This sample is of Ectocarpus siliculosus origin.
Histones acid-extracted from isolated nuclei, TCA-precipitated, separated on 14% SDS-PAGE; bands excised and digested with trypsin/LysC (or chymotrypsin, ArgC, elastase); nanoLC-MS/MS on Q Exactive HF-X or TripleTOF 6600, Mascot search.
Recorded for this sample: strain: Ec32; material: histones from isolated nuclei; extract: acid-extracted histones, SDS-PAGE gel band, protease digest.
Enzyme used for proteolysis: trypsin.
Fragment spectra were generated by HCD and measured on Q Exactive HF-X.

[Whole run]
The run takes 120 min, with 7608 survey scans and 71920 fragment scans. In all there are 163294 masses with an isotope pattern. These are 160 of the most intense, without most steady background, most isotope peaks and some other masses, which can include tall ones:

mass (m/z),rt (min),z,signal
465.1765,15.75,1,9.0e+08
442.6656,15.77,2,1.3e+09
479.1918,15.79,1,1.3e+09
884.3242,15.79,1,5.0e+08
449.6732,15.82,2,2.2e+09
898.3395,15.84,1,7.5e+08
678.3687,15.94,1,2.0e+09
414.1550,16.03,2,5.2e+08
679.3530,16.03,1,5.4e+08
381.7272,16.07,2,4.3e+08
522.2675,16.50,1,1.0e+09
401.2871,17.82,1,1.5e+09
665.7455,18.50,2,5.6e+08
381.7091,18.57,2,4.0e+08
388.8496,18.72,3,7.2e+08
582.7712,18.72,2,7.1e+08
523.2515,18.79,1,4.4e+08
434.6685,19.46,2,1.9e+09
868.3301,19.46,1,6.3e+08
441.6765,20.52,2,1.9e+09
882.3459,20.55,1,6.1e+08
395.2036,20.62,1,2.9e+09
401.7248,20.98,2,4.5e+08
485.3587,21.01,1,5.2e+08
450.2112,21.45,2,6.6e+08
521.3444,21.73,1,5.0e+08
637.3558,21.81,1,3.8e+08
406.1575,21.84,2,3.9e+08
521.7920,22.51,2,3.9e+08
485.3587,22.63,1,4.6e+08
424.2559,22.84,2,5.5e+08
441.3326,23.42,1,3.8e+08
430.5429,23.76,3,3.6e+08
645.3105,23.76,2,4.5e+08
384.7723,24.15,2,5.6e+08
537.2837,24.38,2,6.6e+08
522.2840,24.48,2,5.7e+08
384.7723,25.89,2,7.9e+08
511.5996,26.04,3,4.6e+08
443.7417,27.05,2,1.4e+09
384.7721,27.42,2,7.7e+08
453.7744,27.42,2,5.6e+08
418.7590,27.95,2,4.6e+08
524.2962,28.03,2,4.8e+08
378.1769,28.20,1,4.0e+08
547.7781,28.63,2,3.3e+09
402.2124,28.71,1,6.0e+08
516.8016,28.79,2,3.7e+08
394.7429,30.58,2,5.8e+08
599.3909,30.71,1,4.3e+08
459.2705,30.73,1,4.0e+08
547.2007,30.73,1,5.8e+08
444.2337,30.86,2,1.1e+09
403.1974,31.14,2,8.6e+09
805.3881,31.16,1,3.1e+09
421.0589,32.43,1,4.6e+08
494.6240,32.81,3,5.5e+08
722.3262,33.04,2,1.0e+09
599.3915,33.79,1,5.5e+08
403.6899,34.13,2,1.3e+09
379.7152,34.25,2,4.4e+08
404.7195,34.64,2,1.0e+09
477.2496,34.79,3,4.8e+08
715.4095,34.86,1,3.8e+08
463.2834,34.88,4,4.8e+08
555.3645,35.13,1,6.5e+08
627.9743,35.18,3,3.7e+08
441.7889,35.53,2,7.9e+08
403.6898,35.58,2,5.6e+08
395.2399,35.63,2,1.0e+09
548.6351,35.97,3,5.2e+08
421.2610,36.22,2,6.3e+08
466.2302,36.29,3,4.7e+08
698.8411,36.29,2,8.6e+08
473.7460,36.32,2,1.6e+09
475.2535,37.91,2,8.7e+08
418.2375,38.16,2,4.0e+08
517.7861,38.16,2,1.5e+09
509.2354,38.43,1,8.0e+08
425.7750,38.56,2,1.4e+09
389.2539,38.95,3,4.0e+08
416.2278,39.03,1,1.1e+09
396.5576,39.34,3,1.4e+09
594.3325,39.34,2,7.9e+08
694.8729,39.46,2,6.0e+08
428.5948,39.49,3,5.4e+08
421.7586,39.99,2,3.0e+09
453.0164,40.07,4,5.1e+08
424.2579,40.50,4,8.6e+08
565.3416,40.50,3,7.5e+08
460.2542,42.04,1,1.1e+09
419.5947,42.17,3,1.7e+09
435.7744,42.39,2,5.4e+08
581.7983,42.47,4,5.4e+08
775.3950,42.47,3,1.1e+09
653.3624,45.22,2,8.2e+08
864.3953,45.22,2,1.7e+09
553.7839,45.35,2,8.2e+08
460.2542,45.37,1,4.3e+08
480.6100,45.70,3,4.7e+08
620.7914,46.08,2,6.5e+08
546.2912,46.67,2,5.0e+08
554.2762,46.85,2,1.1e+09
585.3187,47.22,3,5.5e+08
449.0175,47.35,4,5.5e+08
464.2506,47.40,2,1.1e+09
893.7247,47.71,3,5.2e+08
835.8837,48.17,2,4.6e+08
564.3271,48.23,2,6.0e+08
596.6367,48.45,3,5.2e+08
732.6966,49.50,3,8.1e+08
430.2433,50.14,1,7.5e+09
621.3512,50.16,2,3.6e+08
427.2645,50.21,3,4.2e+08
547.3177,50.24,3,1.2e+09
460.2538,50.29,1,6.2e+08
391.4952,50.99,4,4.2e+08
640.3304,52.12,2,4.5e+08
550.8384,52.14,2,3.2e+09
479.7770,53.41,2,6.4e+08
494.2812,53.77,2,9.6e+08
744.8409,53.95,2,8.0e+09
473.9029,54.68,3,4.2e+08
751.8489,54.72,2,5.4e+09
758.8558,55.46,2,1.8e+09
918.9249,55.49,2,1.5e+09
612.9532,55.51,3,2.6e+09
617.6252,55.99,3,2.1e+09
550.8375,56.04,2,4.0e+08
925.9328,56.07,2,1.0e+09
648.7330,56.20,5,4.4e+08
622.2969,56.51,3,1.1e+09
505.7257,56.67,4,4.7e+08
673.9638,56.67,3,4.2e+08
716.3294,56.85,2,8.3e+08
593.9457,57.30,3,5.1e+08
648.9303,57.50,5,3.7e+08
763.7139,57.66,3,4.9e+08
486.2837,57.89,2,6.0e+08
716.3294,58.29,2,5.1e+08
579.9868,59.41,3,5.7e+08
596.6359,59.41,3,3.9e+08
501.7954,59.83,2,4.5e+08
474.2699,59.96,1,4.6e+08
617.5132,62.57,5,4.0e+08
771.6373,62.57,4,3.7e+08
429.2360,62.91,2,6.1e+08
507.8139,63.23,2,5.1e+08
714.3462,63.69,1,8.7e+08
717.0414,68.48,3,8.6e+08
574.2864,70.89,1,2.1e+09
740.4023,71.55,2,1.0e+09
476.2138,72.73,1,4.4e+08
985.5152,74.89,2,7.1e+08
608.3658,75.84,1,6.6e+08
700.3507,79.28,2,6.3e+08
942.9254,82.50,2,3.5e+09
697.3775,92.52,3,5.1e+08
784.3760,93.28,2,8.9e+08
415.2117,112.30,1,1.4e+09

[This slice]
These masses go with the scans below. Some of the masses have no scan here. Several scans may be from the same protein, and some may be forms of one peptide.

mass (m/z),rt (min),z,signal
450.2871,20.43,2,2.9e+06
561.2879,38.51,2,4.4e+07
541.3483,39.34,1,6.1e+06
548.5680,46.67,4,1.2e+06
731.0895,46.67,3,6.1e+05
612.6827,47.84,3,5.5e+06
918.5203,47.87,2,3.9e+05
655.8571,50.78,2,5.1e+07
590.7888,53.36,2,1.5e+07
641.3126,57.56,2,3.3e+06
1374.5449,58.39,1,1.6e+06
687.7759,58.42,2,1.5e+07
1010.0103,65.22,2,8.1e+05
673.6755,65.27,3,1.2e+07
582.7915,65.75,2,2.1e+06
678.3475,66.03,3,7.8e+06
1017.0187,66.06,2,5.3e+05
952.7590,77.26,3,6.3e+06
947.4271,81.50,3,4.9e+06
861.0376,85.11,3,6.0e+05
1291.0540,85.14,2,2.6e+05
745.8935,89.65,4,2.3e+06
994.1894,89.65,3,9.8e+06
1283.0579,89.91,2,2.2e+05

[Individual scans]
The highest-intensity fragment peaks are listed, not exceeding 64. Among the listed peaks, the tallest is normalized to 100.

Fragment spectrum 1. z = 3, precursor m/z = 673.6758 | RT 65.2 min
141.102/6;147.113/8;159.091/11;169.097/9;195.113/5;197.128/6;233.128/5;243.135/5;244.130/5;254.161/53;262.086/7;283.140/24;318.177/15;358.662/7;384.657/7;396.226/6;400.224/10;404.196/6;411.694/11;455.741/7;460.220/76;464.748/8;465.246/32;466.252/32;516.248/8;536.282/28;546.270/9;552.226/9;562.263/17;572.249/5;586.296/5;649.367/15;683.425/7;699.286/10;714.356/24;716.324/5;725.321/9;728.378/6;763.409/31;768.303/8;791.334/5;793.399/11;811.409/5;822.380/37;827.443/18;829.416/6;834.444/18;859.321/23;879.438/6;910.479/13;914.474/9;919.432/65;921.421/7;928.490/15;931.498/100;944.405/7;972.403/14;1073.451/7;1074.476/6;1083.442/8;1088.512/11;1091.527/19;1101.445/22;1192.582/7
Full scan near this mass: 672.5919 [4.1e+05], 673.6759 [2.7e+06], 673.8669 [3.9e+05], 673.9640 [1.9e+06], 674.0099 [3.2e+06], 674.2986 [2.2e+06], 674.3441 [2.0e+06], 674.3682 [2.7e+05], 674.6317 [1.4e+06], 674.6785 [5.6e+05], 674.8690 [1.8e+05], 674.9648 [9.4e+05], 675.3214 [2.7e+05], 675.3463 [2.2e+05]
Likeliest peptide: VGDKWQLTC[Carbamidomethyl]PANLAFGNK [firm]
Fragment matches: {"931.498": "y9", "466.252": "y9(2+)", "465.246": "y4", "763.409": "y7", "536.282": "y5", "714.356": "b6", "283.140": "int(PAN)", "1091.527": "y10", "834.444": "y8", "827.443": "b7", "318.177": "y3", "928.490": "b8", "649.367": "y6", "910.479": "b8-H2O", "1088.512": "b9", "159.091": "Imm-W", "400.224": "b4", "169.097": "int(PA)", "914.474": "y9-NH3", "546.270": "y10(2+)", "464.748": "b8(2+)", "147.113": "y1", "455.741": "b8-H2O(2+)", "262.086": "int(TC[Carbamidomethyl])", "1192.582": "y11", "396.226": "int(PANL)", "141.102": "int(PA-CO)", "586.296": "b5", "244.130": "a3", "233.128": "y4(2+)"}

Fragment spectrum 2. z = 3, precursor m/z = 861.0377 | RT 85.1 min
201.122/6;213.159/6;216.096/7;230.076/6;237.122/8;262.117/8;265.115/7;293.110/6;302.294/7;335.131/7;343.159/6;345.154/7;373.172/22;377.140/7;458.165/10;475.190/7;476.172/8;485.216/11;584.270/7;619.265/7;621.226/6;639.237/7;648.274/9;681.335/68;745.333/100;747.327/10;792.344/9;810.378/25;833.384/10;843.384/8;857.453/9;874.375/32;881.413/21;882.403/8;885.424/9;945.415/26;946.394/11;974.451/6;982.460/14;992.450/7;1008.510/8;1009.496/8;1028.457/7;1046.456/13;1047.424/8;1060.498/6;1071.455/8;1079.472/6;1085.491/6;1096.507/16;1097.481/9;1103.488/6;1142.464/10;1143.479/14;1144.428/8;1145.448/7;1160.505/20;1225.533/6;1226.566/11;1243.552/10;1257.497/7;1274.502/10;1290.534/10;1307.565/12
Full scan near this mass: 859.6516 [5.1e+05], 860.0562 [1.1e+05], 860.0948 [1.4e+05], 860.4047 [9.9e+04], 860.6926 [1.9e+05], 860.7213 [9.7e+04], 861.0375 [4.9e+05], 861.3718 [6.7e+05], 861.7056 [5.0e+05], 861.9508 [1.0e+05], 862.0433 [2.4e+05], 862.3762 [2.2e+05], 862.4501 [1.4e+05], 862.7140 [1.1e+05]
Likeliest peptide: GNYGTYEFDNIFNTAEPYYM[Oxidation]R [firm]
Fragment matches: {"745.333": "y5", "681.335": "y5-CH4SO", "874.375": "y6", "945.415": "y7", "810.378": "y6-CH4SO", "373.172": "y5(2+)", "881.413": "y7-CH4SO", "1160.505": "y9", "1096.507": "y9-CH4SO", "1143.479": "y9-NH3", "982.460": "y8-CH4SO", "1046.456": "y8", "1307.565": "y10", "485.216": "y3", "1290.534": "y10-NH3", "648.274": "y4", "476.172": "b5-NH3", "1144.428": "b10-NH3", "237.122": "int(TY-CO)", "1047.424": "b9", "262.117": "int(FN)", "216.096": "int(NT)", "475.190": "b5-H2O", "265.115": "int(TY)", "1028.457": "y8-H2O", "1257.497": "b11-NH3", "639.237": "b6-NH3", "335.131": "b3", "343.159": "int(DNI)", "230.076": "int(DN)", "293.110": "int(YE)"}

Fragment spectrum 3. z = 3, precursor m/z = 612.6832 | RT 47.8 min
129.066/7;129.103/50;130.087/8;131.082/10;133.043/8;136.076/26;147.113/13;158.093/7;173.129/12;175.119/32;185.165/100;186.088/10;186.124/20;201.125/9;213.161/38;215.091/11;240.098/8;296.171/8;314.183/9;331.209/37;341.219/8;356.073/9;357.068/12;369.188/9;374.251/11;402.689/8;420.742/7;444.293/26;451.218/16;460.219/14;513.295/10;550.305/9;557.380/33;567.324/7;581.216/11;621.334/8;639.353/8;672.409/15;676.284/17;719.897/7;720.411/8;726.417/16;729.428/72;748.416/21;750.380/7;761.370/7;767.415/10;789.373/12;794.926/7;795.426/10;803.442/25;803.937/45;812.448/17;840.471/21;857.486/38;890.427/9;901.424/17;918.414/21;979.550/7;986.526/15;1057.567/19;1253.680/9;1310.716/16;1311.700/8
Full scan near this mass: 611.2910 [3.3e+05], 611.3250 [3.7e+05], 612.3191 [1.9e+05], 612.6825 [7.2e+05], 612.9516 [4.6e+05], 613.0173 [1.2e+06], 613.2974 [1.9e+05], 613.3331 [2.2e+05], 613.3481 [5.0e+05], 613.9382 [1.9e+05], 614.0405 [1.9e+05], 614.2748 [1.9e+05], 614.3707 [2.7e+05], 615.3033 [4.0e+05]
Likeliest peptide: LVQGKGPVAEQGDLIGVR [firm]
Fragment matches: {"185.165": "a2", "729.428": "y7", "803.937": "y16-NH3(2+)", "213.161": "b2", "857.486": "y8", "331.209": "y3", "557.380": "y5", "175.119": "y1", "444.293": "y4", "803.442": "y16-H2O(2+)", "748.416": "y15(2+)", "186.124": "int(GK)", "1057.567": "y10", "812.448": "y16(2+)", "1310.716": "y13", "672.409": "y6", "986.526": "y9", "186.088": "int(QG)", "314.183": "y3-NH3", "1253.680": "y12", "341.219": "b3", "158.093": "y1-NH3"}

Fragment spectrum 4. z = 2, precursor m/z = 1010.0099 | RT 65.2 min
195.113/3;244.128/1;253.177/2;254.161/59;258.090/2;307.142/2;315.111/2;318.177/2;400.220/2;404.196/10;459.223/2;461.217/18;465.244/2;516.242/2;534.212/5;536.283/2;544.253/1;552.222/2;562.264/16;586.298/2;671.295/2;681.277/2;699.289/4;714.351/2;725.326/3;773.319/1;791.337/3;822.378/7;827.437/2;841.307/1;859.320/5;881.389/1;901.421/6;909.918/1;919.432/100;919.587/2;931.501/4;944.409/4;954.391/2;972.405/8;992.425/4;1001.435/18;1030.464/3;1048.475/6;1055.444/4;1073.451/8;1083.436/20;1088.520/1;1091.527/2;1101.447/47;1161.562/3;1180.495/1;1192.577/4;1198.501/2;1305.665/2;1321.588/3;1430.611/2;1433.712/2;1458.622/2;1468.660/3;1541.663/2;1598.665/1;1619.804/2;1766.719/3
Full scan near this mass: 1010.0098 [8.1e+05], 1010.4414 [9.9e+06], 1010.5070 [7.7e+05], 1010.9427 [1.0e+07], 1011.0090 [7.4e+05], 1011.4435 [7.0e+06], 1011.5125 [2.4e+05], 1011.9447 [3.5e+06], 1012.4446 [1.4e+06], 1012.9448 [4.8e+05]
The same neutral mass as scan 1, in a different charge state and at about the same time. Shared peaks include scan 1's b7, b9, y3, y4, y5, y9, y10 and y11.
Likeliest peptide: VGDKWQLTC[Carbamidomethyl]PANLAFGNK [good]
Fragment matches: {"931.501": "y9", "1192.577": "y11", "1305.665": "y12", "465.244": "y4", "1091.527": "y10", "586.298": "b5", "827.437": "b7", "1433.712": "y13", "536.283": "y5", "318.177": "y3", "1619.804": "y14", "714.351": "b6", "400.220": "b4", "244.128": "a3", "1088.520": "b9"}

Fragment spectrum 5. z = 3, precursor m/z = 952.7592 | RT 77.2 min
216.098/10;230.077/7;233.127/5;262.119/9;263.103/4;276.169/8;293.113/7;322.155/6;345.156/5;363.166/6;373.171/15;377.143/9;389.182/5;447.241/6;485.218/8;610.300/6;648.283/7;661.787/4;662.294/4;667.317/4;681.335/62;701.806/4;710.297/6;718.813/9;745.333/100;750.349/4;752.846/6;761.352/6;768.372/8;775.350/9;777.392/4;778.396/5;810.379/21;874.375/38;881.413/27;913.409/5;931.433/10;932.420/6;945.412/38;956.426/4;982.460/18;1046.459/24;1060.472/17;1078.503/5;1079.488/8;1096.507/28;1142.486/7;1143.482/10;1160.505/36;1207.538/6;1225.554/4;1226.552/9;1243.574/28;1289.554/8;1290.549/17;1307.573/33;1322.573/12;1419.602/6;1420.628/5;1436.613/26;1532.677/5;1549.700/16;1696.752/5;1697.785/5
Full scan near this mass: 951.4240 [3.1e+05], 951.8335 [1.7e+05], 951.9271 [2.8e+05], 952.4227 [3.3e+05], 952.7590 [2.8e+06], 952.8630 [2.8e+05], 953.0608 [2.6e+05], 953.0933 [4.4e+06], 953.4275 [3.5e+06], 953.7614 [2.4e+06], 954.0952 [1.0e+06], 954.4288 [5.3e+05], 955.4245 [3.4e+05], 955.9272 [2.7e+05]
Relative to scan 2, the neutral mass is about 275.16 Da heavier. The peaks in common include scan 2's y4, y5, y5(2+), y6, y7, y8, y9 and y10. Moved by the same mass: that scan's b3 to 610.300 (b5 here), b9 to 1322.573 (b11 here).
Likeliest peptide: FKGNYGTYEFDNIFNTAEPYYM[Oxidation]R [firm]
Fragment matches: {"745.333": "y5", "681.335": "y5-CH4SO", "874.375": "y6", "945.412": "y7", "1160.505": "y9", "1307.573": "y10", "1096.507": "y9-CH4SO", "1243.574": "y10-CH4SO", "881.413": "y7-CH4SO", "1436.613": "b12", "1046.459": "y8", "810.379": "y6-CH4SO", "982.460": "y8-CH4SO", "1290.549": "y10-NH3", "1060.472": "b9", "1549.700": "b13", "373.171": "y5(2+)", "1322.573": "b11", "1143.482": "y9-NH3", "216.098": "int(NT)", "931.433": "b8", "262.119": "int(FN)", "718.813": "b12(2+)", "377.143": "int(FDN)", "775.350": "b13(2+)", "768.372": "b7", "485.218": "y3", "276.169": "b2", "1289.554": "y10-H2O", "230.077": "int(DN)", "1142.486": "y9-H2O", "293.113": "int(YE)", "648.283": "y4", "1207.538": "b10", "610.300": "b5", "363.166": "int(FNT)", "322.155": "y2", "710.297": "b12-NH3(2+)", "1419.602": "b12-NH3", "447.241": "b4", "1696.752": "b14", "1532.677": "b13-NH3", "345.156": "int(FNT-H2O)", "913.409": "b8-H2O", "662.294": "b11(2+) 13C", "661.787": "b11(2+)", "667.317": "b6", "263.103": "int(FD)", "750.349": "b7-H2O", "956.426": "b16(2+)"}

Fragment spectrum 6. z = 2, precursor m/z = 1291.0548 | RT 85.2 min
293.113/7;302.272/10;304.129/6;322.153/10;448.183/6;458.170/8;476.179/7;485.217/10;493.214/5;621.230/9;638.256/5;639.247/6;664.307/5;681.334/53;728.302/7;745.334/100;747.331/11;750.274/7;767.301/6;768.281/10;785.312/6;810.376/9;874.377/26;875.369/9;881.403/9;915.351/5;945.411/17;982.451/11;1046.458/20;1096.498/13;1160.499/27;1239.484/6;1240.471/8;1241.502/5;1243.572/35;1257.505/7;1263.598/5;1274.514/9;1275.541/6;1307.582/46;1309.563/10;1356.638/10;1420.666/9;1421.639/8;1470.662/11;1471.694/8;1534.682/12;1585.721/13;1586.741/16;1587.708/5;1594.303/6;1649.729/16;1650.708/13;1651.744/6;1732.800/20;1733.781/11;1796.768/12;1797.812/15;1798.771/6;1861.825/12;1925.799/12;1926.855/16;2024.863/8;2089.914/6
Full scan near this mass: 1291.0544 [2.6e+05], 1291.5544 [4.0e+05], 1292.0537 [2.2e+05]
Same neutral mass as scan 2, at another charge and at about the same time. Recurring here: scan 2's y3, y5, y6, y7, y8, y9 and y10.
Likeliest peptide: GNYGTYEFDNIFNTAEPYYM[Oxidation]R [firm]
Fragment matches: {"745.334": "y5", "681.334": "y5-CH4SO", "1307.582": "y10", "1243.572": "y10-CH4SO", "1160.499": "y9", "874.377": "y6", "1046.458": "y8", "1732.800": "y14-CH4SO", "945.411": "y7", "1649.729": "y13", "1585.721": "y13-CH4SO", "1096.498": "y9-CH4SO", "1861.825": "y15-CH4SO", "1796.768": "y14", "1534.682": "y12", "1925.799": "y15", "322.153": "y2", "768.281": "b7-NH3", "485.217": "y3", "810.376": "y6-CH4SO", "1420.666": "y11", "1274.514": "b11", "476.179": "b5-NH3", "728.302": "y5-NH3", "293.113": "int(YE)", "1257.505": "b11-NH3", "639.247": "b6-NH3", "767.301": "b7-H2O", "785.312": "b7", "493.214": "b5", "915.351": "b8-NH3", "638.256": "b6-H2O"}

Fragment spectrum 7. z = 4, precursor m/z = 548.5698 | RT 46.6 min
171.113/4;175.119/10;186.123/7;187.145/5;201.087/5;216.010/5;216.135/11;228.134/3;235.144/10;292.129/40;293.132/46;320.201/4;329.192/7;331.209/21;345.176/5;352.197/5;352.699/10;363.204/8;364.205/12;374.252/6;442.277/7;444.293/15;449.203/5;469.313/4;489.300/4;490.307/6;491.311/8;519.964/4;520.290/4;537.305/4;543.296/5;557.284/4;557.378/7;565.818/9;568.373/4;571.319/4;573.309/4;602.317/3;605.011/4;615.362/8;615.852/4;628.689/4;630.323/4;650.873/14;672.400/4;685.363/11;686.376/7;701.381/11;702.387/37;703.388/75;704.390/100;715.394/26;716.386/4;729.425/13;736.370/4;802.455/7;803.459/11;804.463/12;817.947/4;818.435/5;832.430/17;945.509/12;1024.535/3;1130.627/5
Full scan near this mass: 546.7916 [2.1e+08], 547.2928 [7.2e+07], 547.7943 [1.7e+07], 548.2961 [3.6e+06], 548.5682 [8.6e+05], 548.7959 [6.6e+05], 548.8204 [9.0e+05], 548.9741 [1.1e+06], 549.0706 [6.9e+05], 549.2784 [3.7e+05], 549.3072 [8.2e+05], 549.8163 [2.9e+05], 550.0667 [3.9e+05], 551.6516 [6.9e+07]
Relative to scan 3, this peptide measures about 355.22 Da heavier. The peaks in common include that scan's y1, y3, y4, y5, y6 and y7.
Likeliest peptide: INKLVQGKGPVAEQGDLIGVR [good]
Fragment matches: {"331.209": "y3", "444.293": "y4", "729.425": "y7", "175.119": "y1", "557.378": "y5", "469.313": "b4", "672.400": "y6", "817.947": "b16(2+)", "228.134": "b2"}
Probably co-isolated: SKEAVGKLFNELGPR, charge 3, m/z 548.97; its peaks: b2 216.135, y3 329.192, b3 345.176, y4 442.277, y5 571.319, y6 685.363, y7 832.430, y8 945.509, y10 1130.627

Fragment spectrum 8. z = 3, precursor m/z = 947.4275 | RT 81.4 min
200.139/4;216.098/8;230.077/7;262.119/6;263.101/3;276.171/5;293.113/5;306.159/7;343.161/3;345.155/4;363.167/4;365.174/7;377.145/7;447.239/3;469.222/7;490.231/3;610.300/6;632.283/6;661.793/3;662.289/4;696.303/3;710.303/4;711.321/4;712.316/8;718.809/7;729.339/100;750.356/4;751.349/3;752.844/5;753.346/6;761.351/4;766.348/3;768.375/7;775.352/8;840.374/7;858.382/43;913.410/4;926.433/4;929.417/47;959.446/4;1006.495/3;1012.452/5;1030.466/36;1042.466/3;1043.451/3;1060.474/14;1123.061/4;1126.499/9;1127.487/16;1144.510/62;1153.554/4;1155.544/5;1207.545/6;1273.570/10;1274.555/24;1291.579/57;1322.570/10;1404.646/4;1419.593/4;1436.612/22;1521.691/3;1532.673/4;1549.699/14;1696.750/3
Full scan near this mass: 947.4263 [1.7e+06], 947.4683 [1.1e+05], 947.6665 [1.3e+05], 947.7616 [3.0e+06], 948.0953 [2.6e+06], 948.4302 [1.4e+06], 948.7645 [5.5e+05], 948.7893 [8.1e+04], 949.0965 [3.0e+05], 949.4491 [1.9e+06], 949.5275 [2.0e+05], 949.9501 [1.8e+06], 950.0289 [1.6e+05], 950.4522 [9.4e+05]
Compared with scan 5, this peptide measures about 16.00 Da lighter. The peaks in common include scan 5's b10, b11, b11(2+), b12, b12(2+), b13, b13(2+) and b14. Moved by the same mass, divided by the ion's charge: that scan's y2 to 306.159, y3 to 469.222, y4 to 632.283, y5 to 729.339, y5(2+) to 365.174.
Likeliest peptide: FKGNYGTYEFDNIFNTAEPYYMR [firm]
Fragment matches: {"729.339": "y5", "1144.510": "y9", "1291.579": "y10", "929.417": "y7", "858.382": "y6", "1030.466": "y8", "1274.555": "y10-NH3", "1436.612": "b12", "1127.487": "y9-NH3", "1549.699": "b13", "1060.474": "b9", "1273.570": "y10-H2O", "1322.570": "b11", "1126.499": "y9-H2O", "712.316": "y5-NH3", "775.352": "b13(2+)", "216.098": "int(NT)", "365.174": "y5(2+)", "718.809": "b12(2+)", "306.159": "y2", "230.077": "int(DN)", "377.145": "int(FDN)", "768.375": "b7", "840.374": "y6-H2O", "469.222": "y3", "610.300": "b5", "632.283": "y4", "262.119": "int(FN)", "1207.545": "b10", "276.171": "b2", "293.113": "int(YE)", "1012.452": "y8-H2O", "363.167": "int(FNT)", "1419.593": "b12-NH3", "345.155": "int(FNT-H2O)", "710.303": "b12-NH3(2+)", "1532.673": "b13-NH3", "662.289": "b11(2+) 13C", "750.356": "b7-H2O", "1042.466": "b9-H2O", "1043.451": "b9-NH3", "1696.750": "b14", "343.161": "int(DNI)", "751.349": "b7-NH3", "263.101": "int(FD)", "447.239": "b4", "766.348": "b13-H2O(2+)", "490.231": "int(FDNI)", "661.793": "b11(2+)"}

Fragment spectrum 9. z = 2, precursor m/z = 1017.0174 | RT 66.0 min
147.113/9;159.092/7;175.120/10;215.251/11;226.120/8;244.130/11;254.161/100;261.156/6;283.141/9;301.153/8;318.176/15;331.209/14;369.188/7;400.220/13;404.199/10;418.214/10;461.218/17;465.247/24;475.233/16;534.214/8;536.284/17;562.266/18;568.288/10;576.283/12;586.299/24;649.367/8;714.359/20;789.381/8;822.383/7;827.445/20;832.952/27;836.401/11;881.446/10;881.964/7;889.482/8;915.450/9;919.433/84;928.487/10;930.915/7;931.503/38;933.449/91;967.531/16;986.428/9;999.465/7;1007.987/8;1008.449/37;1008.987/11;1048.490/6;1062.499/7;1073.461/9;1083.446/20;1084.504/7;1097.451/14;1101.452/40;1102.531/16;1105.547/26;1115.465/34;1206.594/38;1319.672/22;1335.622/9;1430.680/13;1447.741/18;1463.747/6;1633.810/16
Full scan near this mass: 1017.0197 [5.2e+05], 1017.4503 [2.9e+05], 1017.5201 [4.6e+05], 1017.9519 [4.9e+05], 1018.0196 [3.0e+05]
Against scan 1, this peptide measures about 14.01 Da heavier. Shared peaks include scan 1's b4, b5, b6, b7 and b8. Moved by the same mass: scan 1's y10 to 1105.547, y11 to 1206.594.
Likeliest peptide: VGDKWQLTC[Carbamidomethyl]PANLAFGNK[Methyl] [good]
Fragment matches: {"1206.594": "y11", "1105.547": "y10", "586.299": "b5", "1319.672": "y12", "827.445": "b7", "714.359": "b6", "1447.741": "y13", "1633.810": "y14", "400.220": "b4", "244.130": "a3", "928.487": "b8", "881.446": "y15(2+)", "568.288": "b5-H2O", "283.141": "int(PAN)", "301.153": "int(GDK)", "159.092": "Imm-W"}

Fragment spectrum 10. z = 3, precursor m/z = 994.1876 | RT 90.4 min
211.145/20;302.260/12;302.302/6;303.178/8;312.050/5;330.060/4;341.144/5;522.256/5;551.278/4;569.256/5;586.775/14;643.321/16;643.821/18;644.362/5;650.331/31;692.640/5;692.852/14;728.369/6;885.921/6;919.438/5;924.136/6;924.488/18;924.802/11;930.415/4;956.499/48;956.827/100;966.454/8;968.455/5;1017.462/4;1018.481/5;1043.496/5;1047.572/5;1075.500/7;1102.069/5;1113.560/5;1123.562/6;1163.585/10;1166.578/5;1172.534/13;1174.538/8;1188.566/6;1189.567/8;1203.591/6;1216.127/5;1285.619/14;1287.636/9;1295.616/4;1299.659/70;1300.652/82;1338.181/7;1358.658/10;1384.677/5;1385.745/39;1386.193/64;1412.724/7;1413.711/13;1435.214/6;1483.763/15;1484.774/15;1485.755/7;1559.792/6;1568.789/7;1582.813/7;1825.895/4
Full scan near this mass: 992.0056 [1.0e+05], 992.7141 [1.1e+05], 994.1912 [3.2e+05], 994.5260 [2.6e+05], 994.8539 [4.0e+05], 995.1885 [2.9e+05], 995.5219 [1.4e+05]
Likeliest peptide: IPPGADVEYTLELVALPGKEEDIVEQR [good]
Fragment matches: {"1300.652": "y11 13C", "1299.659": "y11", "650.331": "y11(2+)", "211.145": "b2", "1484.774": "y13 13C", "1483.763": "y13", "1285.619": "b12", "303.178": "y2", "1568.789": "b15", "1412.724": "y12", "1582.813": "y14", "924.136": "y25(3+)", "341.144": "int(PGAD)", "644.362": "y5", "569.256": "int(PGADVE)", "1043.496": "b10", "551.278": "b6", "1017.462": "y8"}

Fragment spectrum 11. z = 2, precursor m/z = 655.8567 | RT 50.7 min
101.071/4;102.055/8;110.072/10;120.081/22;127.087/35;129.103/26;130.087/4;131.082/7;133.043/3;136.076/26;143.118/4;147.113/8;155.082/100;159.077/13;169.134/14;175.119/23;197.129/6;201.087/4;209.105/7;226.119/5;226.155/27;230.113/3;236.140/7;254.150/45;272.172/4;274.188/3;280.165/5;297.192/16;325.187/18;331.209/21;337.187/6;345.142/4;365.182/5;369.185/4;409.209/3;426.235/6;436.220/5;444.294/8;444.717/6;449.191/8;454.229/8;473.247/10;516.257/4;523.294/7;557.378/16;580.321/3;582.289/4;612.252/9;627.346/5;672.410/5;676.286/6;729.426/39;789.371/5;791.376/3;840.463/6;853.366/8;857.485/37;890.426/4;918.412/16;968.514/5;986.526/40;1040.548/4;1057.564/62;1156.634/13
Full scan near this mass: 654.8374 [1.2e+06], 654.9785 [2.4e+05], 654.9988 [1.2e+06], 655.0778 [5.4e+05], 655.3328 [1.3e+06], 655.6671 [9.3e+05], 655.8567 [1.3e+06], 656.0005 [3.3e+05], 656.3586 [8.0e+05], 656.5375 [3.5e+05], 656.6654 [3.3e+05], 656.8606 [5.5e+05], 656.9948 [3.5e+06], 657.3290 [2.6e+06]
Relative to scan 3, this peptide measures about 525.33 Da lighter. Recurring here: that scan's y3, y4, y5, y6, y7, y8, y9 and y10.
Likeliest peptide: GPVAEQGDLIGVR [firm]
Fragment matches: {"155.082": "b2", "1057.564": "y10", "254.150": "b3", "986.526": "y9", "729.426": "y7", "857.485": "y8", "127.087": "a2", "226.155": "a3", "175.119": "y1", "331.209": "y3", "325.187": "b4", "557.378": "y5", "297.192": "a4", "169.134": "int(PV-CO)", "1156.634": "y11", "454.229": "b5", "102.055": "Imm-E", "444.294": "y4", "236.140": "b3-H2O", "840.463": "y8-NH3", "197.129": "int(PV)", "426.235": "a5", "436.220": "b5-H2O", "627.346": "y12(2+)", "968.514": "y9-H2O", "672.410": "y6", "101.071": "Imm-Q", "201.087": "int(AE)", "1040.548": "y10-NH3", "582.289": "b6", "274.188": "y2"}

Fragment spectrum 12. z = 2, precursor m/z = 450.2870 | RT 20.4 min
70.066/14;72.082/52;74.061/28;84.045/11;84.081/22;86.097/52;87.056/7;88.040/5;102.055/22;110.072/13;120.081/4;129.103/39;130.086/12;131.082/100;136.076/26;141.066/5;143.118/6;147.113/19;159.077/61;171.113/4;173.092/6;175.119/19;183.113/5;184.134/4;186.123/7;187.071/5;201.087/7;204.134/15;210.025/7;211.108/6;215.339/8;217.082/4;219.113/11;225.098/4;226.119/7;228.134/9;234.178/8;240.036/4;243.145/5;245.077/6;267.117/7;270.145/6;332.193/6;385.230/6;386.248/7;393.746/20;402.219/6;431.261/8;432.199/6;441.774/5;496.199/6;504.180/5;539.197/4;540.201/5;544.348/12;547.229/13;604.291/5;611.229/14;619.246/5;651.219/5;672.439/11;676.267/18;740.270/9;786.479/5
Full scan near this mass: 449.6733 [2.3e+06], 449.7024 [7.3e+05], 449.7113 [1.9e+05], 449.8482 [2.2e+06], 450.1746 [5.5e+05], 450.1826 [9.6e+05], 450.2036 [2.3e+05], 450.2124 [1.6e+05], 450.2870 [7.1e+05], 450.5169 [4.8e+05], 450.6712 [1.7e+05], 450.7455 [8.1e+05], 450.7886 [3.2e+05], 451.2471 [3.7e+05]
Likeliest peptide: INKLVQGK [firm]
Fragment matches: {"72.082": "Imm-V", "86.097": "Imm-L/I", "129.103": "y1-H2O", "84.081": "Imm-K-NH3", "393.746": "y7(2+)", "147.113": "y1", "204.134": "y2", "544.348": "y5", "130.086": "y1-NH3", "84.045": "Imm-Q-NH3", "672.439": "y6", "228.134": "b2", "431.261": "y4", "186.123": "y2-H2O", "87.056": "Imm-N", "211.108": "b2-NH3", "332.193": "y3", "385.230": "y7-NH3(2+)", "441.774": "p-NH3(2+)", "786.479": "y7"}

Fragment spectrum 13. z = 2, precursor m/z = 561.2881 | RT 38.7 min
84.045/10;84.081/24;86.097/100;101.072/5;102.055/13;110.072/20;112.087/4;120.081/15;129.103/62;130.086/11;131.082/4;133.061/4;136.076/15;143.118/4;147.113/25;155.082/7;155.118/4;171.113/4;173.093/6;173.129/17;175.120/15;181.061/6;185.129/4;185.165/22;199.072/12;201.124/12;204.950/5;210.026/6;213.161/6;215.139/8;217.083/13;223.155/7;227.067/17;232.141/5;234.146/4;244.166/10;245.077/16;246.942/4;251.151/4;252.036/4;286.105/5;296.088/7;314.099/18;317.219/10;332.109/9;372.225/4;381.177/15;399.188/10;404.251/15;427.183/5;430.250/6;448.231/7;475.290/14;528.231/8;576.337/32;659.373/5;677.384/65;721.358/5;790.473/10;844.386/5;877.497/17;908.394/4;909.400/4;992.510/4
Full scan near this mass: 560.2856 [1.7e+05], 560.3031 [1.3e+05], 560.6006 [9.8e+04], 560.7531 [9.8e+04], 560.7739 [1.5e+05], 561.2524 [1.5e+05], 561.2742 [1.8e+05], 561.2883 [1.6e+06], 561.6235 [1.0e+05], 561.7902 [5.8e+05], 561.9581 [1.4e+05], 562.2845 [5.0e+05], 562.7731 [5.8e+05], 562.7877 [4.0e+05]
Likeliest peptide: EDSLTTASGLK [firm]
Fragment matches: {"86.097": "Imm-L/I", "677.384": "y7", "129.103": "y1-H2O", "576.337": "y6", "147.113": "y1", "84.081": "Imm-K-NH3", "314.099": "b3-H2O", "173.129": "int(SL-CO)", "877.497": "y9", "227.067": "b2-H2O", "245.077": "b2", "404.251": "y4", "475.290": "y5", "102.055": "a1", "217.083": "a2", "201.124": "int(SL)", "130.086": "y1-NH3", "790.473": "y8", "84.045": "Imm-E-H2O", "317.219": "y3", "332.109": "b3", "215.139": "int(LT)", "528.231": "b5-H2O", "155.082": "int(TA-H2O)", "430.250": "y9-H2O(2+)", "173.093": "int(TA)", "427.183": "b4-H2O", "659.373": "y7-H2O", "143.118": "int(GL-CO)", "171.113": "int(GL)"}

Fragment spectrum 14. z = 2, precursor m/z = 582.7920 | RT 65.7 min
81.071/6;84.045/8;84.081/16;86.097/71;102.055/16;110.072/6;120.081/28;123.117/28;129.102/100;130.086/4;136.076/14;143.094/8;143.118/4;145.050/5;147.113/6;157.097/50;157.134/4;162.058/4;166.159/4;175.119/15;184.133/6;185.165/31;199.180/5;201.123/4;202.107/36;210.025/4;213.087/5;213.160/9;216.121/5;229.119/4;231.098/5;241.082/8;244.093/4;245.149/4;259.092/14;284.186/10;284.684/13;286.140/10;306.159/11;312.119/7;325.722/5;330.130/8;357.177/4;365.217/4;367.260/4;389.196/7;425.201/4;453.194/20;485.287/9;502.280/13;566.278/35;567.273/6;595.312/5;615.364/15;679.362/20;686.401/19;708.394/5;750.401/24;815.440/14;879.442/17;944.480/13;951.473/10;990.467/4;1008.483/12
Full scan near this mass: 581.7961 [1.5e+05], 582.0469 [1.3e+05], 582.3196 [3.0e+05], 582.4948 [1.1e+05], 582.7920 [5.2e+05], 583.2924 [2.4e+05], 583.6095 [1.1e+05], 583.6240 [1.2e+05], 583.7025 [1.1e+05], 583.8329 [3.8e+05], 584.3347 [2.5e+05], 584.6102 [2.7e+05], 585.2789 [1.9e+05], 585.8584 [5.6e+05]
Likeliest peptide: GVEEALLM[Oxidation]MR [good]; GVEEALLMM[Oxidation]R [speculative]
Fragment matches for the first candidate: {"129.102": "a2", "86.097": "Imm-L/I", "157.097": "b2", "566.278": "y4", "750.401": "y6", "679.362": "y5", "453.194": "y3", "686.401": "y6-CH4SO", "879.442": "y7", "102.055": "Imm-E", "175.119": "y1", "615.364": "y5-CH4SO", "815.440": "y7-CH4SO", "259.092": "int(EE)", "502.280": "y4-CH4SO", "1008.483": "y8", "306.159": "y2", "286.140": "b3", "241.082": "int(EE-H2O)", "84.045": "Imm-E-H2O", "330.130": "int(EEA)", "312.119": "int(EEA-H2O)", "389.196": "y3-CH4SO", "231.098": "int(EE-CO)", "990.467": "b9", "229.119": "int(VE)", "201.123": "int(VE-CO)"}

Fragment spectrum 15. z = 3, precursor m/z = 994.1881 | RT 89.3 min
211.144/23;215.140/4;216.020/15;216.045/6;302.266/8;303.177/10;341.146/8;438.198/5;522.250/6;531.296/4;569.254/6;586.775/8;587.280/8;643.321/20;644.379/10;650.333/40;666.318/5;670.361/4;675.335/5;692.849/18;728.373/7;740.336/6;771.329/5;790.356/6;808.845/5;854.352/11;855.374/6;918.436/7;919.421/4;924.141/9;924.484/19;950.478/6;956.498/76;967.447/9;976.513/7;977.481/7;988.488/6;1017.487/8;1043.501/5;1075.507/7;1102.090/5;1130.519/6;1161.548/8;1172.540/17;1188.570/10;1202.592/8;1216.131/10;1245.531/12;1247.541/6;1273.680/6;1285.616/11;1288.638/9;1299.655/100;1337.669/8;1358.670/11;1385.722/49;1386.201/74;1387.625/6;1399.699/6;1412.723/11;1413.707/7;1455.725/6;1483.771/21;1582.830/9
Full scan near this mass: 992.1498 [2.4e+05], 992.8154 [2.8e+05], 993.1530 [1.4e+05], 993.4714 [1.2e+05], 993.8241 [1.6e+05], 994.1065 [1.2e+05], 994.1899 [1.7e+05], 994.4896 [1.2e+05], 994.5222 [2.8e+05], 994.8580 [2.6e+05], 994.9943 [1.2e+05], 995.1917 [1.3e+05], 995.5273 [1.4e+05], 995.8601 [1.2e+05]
The same precursor as scan 10. Shared peaks include that scan's b12, y2, y11, y11(2+), y12, y13, y14 and y25(3+).
Likeliest peptide: IPPGADVEYTLELVALPGKEEDIVEQR [good]
Fragment matches: {"1299.655": "y11", "956.498": "y26(3+)", "1385.722": "y25(2+)", "650.333": "y11(2+)", "211.144": "b2", "1483.771": "y13", "1285.616": "b12", "1412.723": "y12", "303.177": "y2", "644.379": "y5", "1582.830": "y14", "924.141": "y25(3+)", "1017.487": "y8", "341.146": "int(PGAD)", "1202.592": "y10", "569.254": "int(PGADVE)", "1043.501": "b10", "438.198": "int(PPGAD)", "531.296": "y4"}

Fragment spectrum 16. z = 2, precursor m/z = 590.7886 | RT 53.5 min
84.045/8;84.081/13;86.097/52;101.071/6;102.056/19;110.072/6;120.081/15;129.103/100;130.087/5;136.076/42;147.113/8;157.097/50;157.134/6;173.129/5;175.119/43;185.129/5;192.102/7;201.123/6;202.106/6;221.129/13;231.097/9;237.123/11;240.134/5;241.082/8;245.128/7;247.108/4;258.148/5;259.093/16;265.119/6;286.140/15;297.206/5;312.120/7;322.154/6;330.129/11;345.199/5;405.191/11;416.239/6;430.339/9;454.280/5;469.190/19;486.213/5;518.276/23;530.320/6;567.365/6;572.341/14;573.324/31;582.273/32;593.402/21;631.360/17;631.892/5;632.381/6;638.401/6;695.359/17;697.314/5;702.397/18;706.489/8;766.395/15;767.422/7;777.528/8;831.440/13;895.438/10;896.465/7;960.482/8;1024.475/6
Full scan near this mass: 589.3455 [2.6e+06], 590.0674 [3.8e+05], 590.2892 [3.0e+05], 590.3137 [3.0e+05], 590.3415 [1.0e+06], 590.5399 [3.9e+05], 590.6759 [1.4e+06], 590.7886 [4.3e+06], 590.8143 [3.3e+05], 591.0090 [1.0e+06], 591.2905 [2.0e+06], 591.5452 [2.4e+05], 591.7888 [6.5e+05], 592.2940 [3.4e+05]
Relative to scan 14, this peptide measures about 15.99 Da heavier. The peaks in common include that scan's b2, b3 and y1. Shifted by that mass: scan 14's y2 to 322.154, y3 to 469.190, y4 to 582.273, y5 to 695.359, y6 to 766.395.
Likeliest peptide: GVEEALLM[Oxidation]M[Oxidation]R [firm]
Fragment matches: {"129.103": "a2", "86.097": "Imm-L/I", "157.097": "b2", "175.119": "y1", "582.273": "y4", "518.276": "y4-CH4SO", "469.190": "y3", "102.056": "Imm-E", "702.397": "y6-CH4SO", "631.360": "y5-CH4SO", "695.359": "y5", "259.093": "int(EE)", "766.395": "y6", "286.140": "b3", "831.440": "y7-CH4SO", "405.191": "y3-CH4SO", "330.129": "int(EEA)", "895.438": "y7", "231.097": "int(EE-CO)", "960.482": "y8-CH4SO", "84.045": "Imm-E-H2O", "241.082": "int(EE-H2O)", "312.120": "int(EEA-H2O)", "322.154": "y2", "1024.475": "y8", "157.134": "int(AL-CO)", "258.148": "a3", "185.129": "int(AL)"}

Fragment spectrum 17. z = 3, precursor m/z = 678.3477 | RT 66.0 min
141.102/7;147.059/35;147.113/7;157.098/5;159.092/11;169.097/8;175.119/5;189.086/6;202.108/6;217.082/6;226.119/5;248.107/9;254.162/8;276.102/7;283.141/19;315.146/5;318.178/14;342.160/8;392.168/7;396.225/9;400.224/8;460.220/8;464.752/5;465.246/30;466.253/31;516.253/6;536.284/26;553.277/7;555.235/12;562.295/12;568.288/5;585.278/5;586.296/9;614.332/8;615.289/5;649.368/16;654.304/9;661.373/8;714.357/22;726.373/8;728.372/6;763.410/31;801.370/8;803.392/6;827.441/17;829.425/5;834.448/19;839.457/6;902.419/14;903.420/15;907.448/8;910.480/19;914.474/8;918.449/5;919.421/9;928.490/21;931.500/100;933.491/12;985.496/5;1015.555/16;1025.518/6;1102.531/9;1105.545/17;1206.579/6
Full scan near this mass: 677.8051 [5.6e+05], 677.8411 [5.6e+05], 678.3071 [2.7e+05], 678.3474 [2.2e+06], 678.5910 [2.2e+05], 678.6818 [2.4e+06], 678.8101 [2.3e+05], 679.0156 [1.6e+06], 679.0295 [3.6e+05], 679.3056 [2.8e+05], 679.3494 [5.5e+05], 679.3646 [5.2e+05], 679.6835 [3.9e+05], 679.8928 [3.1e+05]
Relative to scan 1, the neutral mass is about 14.02 Da heavier. The peaks in common include that scan's y3, y4, y5, y6, y7, y8, y9 and y9(2+). Shifted by that mass: that scan's b6 to 728.372, b9 to 1102.531.
Likeliest peptide: VGDK[Methyl]WQLTC[Carbamidomethyl]PANLAFGNK [firm]
Fragment matches: {"931.500": "y9", "763.410": "y7", "466.253": "y9(2+)", "465.246": "y4", "536.284": "y5", "834.448": "y8", "283.141": "int(PAN)", "649.368": "y6", "318.178": "y3", "159.092": "Imm-W", "1102.531": "b9", "396.225": "b4-H2O", "169.097": "int(PA)", "914.474": "y9-NH3", "614.332": "int(PANLAF)", "147.113": "y1", "141.102": "int(PA-CO)", "728.372": "b6", "157.098": "b2", "315.146": "int(WQ)"}

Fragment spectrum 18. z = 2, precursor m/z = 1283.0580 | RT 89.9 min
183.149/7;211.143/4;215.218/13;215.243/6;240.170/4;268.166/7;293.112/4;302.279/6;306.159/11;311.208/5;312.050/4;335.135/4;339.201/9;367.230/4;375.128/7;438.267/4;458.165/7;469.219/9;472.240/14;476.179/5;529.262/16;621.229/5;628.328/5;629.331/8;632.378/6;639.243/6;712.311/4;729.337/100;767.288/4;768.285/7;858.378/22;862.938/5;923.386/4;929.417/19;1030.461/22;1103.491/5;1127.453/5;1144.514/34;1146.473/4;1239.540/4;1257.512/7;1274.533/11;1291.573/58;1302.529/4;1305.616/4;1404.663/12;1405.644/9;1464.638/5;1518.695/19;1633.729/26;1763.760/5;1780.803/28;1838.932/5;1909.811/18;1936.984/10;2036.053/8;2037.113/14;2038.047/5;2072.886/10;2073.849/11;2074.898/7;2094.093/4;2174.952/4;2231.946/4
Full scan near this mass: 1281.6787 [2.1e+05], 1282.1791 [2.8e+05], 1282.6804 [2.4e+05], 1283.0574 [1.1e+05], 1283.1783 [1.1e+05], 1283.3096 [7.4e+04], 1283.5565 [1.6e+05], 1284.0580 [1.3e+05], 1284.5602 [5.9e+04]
Against scan 2, this peptide measures about 15.99 Da lighter. Recurring here: scan 2's b3. Shifted by that mass: scan 2's y3 to 469.219, y5 to 729.337, y6 to 858.378, y7 to 929.417, y8 to 1030.461.
Likeliest peptide: GNYGTYEFDNIFNTAEPYYMR [firm]
Fragment matches: {"729.337": "y5", "1291.573": "y10", "1144.514": "y9", "1780.803": "y14", "1633.729": "y13", "1030.461": "y8", "858.378": "y6", "1518.695": "y12", "929.417": "y7", "1909.811": "y15", "1404.663": "y11", "1274.533": "b11", "306.159": "y2", "2072.886": "y16", "469.219": "y3", "375.128": "b4-NH3", "1257.512": "b11-NH3", "768.285": "b7-NH3", "639.243": "b6-NH3", "1763.760": "y14-NH3", "476.179": "b5-NH3", "293.112": "int(YE)", "335.135": "b3", "767.288": "b7-H2O", "712.311": "y5-NH3"}

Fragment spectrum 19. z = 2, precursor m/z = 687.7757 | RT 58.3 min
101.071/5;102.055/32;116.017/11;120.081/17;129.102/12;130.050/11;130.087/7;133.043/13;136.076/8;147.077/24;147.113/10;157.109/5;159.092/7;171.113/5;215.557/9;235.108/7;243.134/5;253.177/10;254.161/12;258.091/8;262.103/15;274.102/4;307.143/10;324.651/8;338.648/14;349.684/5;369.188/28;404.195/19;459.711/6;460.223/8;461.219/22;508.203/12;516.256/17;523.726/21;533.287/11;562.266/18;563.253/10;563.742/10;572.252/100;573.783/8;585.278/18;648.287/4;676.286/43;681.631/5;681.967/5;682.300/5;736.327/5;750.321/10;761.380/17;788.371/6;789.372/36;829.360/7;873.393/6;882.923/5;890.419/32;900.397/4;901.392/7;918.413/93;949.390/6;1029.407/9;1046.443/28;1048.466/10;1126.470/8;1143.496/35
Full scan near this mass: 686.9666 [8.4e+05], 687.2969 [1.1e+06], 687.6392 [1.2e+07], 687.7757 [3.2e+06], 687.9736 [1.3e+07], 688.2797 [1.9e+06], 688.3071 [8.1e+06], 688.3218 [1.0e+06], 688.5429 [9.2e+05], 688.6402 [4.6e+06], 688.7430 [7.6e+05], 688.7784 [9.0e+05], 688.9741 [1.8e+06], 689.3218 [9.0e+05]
Likeliest peptide: TGDTFSGNAFDDQ [good]
Fragment matches: {"147.077": "y1", "120.081": "Imm-F", "262.103": "y2", "130.050": "y1-NH3", "101.071": "Imm-Q", "274.102": "b3"}

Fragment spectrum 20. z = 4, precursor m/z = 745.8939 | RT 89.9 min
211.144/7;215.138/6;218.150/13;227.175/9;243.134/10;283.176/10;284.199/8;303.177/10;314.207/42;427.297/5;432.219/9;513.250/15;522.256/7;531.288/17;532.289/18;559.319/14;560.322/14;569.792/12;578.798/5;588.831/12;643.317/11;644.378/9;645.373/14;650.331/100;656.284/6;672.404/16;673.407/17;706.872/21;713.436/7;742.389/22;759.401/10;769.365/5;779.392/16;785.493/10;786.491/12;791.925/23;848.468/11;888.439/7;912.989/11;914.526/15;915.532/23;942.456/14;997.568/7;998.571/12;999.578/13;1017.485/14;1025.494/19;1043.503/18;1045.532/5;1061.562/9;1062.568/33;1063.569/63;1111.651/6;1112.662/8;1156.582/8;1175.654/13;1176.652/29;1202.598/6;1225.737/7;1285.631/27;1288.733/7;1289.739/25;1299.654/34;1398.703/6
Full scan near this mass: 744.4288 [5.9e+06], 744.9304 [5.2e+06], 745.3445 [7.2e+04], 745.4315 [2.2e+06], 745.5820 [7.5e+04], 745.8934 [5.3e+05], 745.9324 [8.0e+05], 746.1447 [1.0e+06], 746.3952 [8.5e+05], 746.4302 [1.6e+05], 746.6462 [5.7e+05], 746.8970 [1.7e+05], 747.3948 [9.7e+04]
The same neutral mass as scan 15, at another charge. Recurring here: scan 15's b12, y2, y4, y5, y8, y10, y11 and y11(2+).
Likeliest peptide: IPPGADVEYTLELVALPGKEEDIVEQR [firm]
Fragment matches: {"650.331": "y11(2+)", "1299.654": "y11", "1285.631": "b12", "791.925": "y14(2+)", "742.389": "y13(2+)", "706.872": "y12(2+)", "1025.494": "b10-H2O", "1043.503": "b10", "531.288": "y4", "779.392": "b8", "942.456": "b9", "1017.485": "y8", "848.468": "y15(2+)", "912.989": "y16(2+)", "243.134": "int(LE)", "759.401": "y6", "283.176": "int(PGK)", "303.177": "y2", "644.378": "y5", "432.219": "y3", "1156.582": "b11", "284.199": "int(LVA)", "888.439": "y7", "211.144": "b2", "1202.598": "y10", "1398.703": "b13", "656.284": "int(PGKEED)", "215.138": "int(TL)"}
Probably co-isolated: TVLIM[Oxidation]ELINNIAK, charge 2, m/z 744.43; its peaks: y2 218.150, b3 314.207, y5 559.319, y6 672.404, y8 914.526, y9 1061.562

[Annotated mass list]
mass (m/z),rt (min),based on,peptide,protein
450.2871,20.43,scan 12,INKLVQGK,peptidylprolyl isomerase (D7FP62)
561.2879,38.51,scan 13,EDSLTTASGLK,peptidylprolyl isomerase (D7FP62)
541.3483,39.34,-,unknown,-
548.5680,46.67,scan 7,INKLVQGKGPVAEQGDLIGVR,peptidylprolyl isomerase (D7FP62)
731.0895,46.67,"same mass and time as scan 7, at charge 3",INKLVQGKGPVAEQGDLIGVR,peptidylprolyl isomerase (D7FP62)
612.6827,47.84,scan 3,LVQGKGPVAEQGDLIGVR,peptidylprolyl isomerase (D7FP62)
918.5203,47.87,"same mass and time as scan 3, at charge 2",LVQGKGPVAEQGDLIGVR,peptidylprolyl isomerase (D7FP62)
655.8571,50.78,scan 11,GPVAEQGDLIGVR,peptidylprolyl isomerase (D7FP62)
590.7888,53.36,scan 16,GVEEALLM[Oxidation]M[Oxidation]R,peptidylprolyl isomerase (D7FP62)
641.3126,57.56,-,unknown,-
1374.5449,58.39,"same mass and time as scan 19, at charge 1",TGDTFSGNAFDDQ,peptidylprolyl isomerase (D7FP62)
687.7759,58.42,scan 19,TGDTFSGNAFDDQ,peptidylprolyl isomerase (D7FP62)
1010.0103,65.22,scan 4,VGDKWQLTC[Carbamidomethyl]PANLAFGNK,peptidylprolyl isomerase (D7FP62)
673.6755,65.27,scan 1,VGDKWQLTC[Carbamidomethyl]PANLAFGNK,peptidylprolyl isomerase (D7FP62)
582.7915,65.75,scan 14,GVEEALLM[Oxidation]MR (site uncertain),peptidylprolyl isomerase (D7FP62)
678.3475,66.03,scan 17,VGDK[Methyl]WQLTC[Carbamidomethyl]PANLAFGNK,peptidylprolyl isomerase (D7FP62)
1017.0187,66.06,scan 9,VGDKWQLTC[Carbamidomethyl]PANLAFGNK[Methyl],peptidylprolyl isomerase (D7FP62)
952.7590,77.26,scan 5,FKGNYGTYEFDNIFNTAEPYYM[Oxidation]R,peptidylprolyl isomerase (D7FP62)
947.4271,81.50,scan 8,FKGNYGTYEFDNIFNTAEPYYMR,peptidylprolyl isomerase (D7FP62)
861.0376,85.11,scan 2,GNYGTYEFDNIFNTAEPYYM[Oxidation]R,peptidylprolyl isomerase (D7FP62)
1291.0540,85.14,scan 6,GNYGTYEFDNIFNTAEPYYM[Oxidation]R,peptidylprolyl isomerase (D7FP62)
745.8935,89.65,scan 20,IPPGADVEYTLELVALPGKEEDIVEQR,peptidylprolyl isomerase (D7FP62)
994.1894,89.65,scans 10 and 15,IPPGADVEYTLELVALPGKEEDIVEQR,peptidylprolyl isomerase (D7FP62)
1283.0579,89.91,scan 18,GNYGTYEFDNIFNTAEPYYMR,peptidylprolyl isomerase (D7FP62)

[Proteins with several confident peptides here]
- Scans 1, 2, 3, 4, 5, 6, 7, 8, 9, 10, 11, 12, 13, 14, 15, 16, 17, 18, 19 and 20: 11 peptides of peptidylprolyl isomerase (Esi_0187_0002, D7FP62). These scans cover residues 87-141, 150-177 and 188-227 of its 227 residues.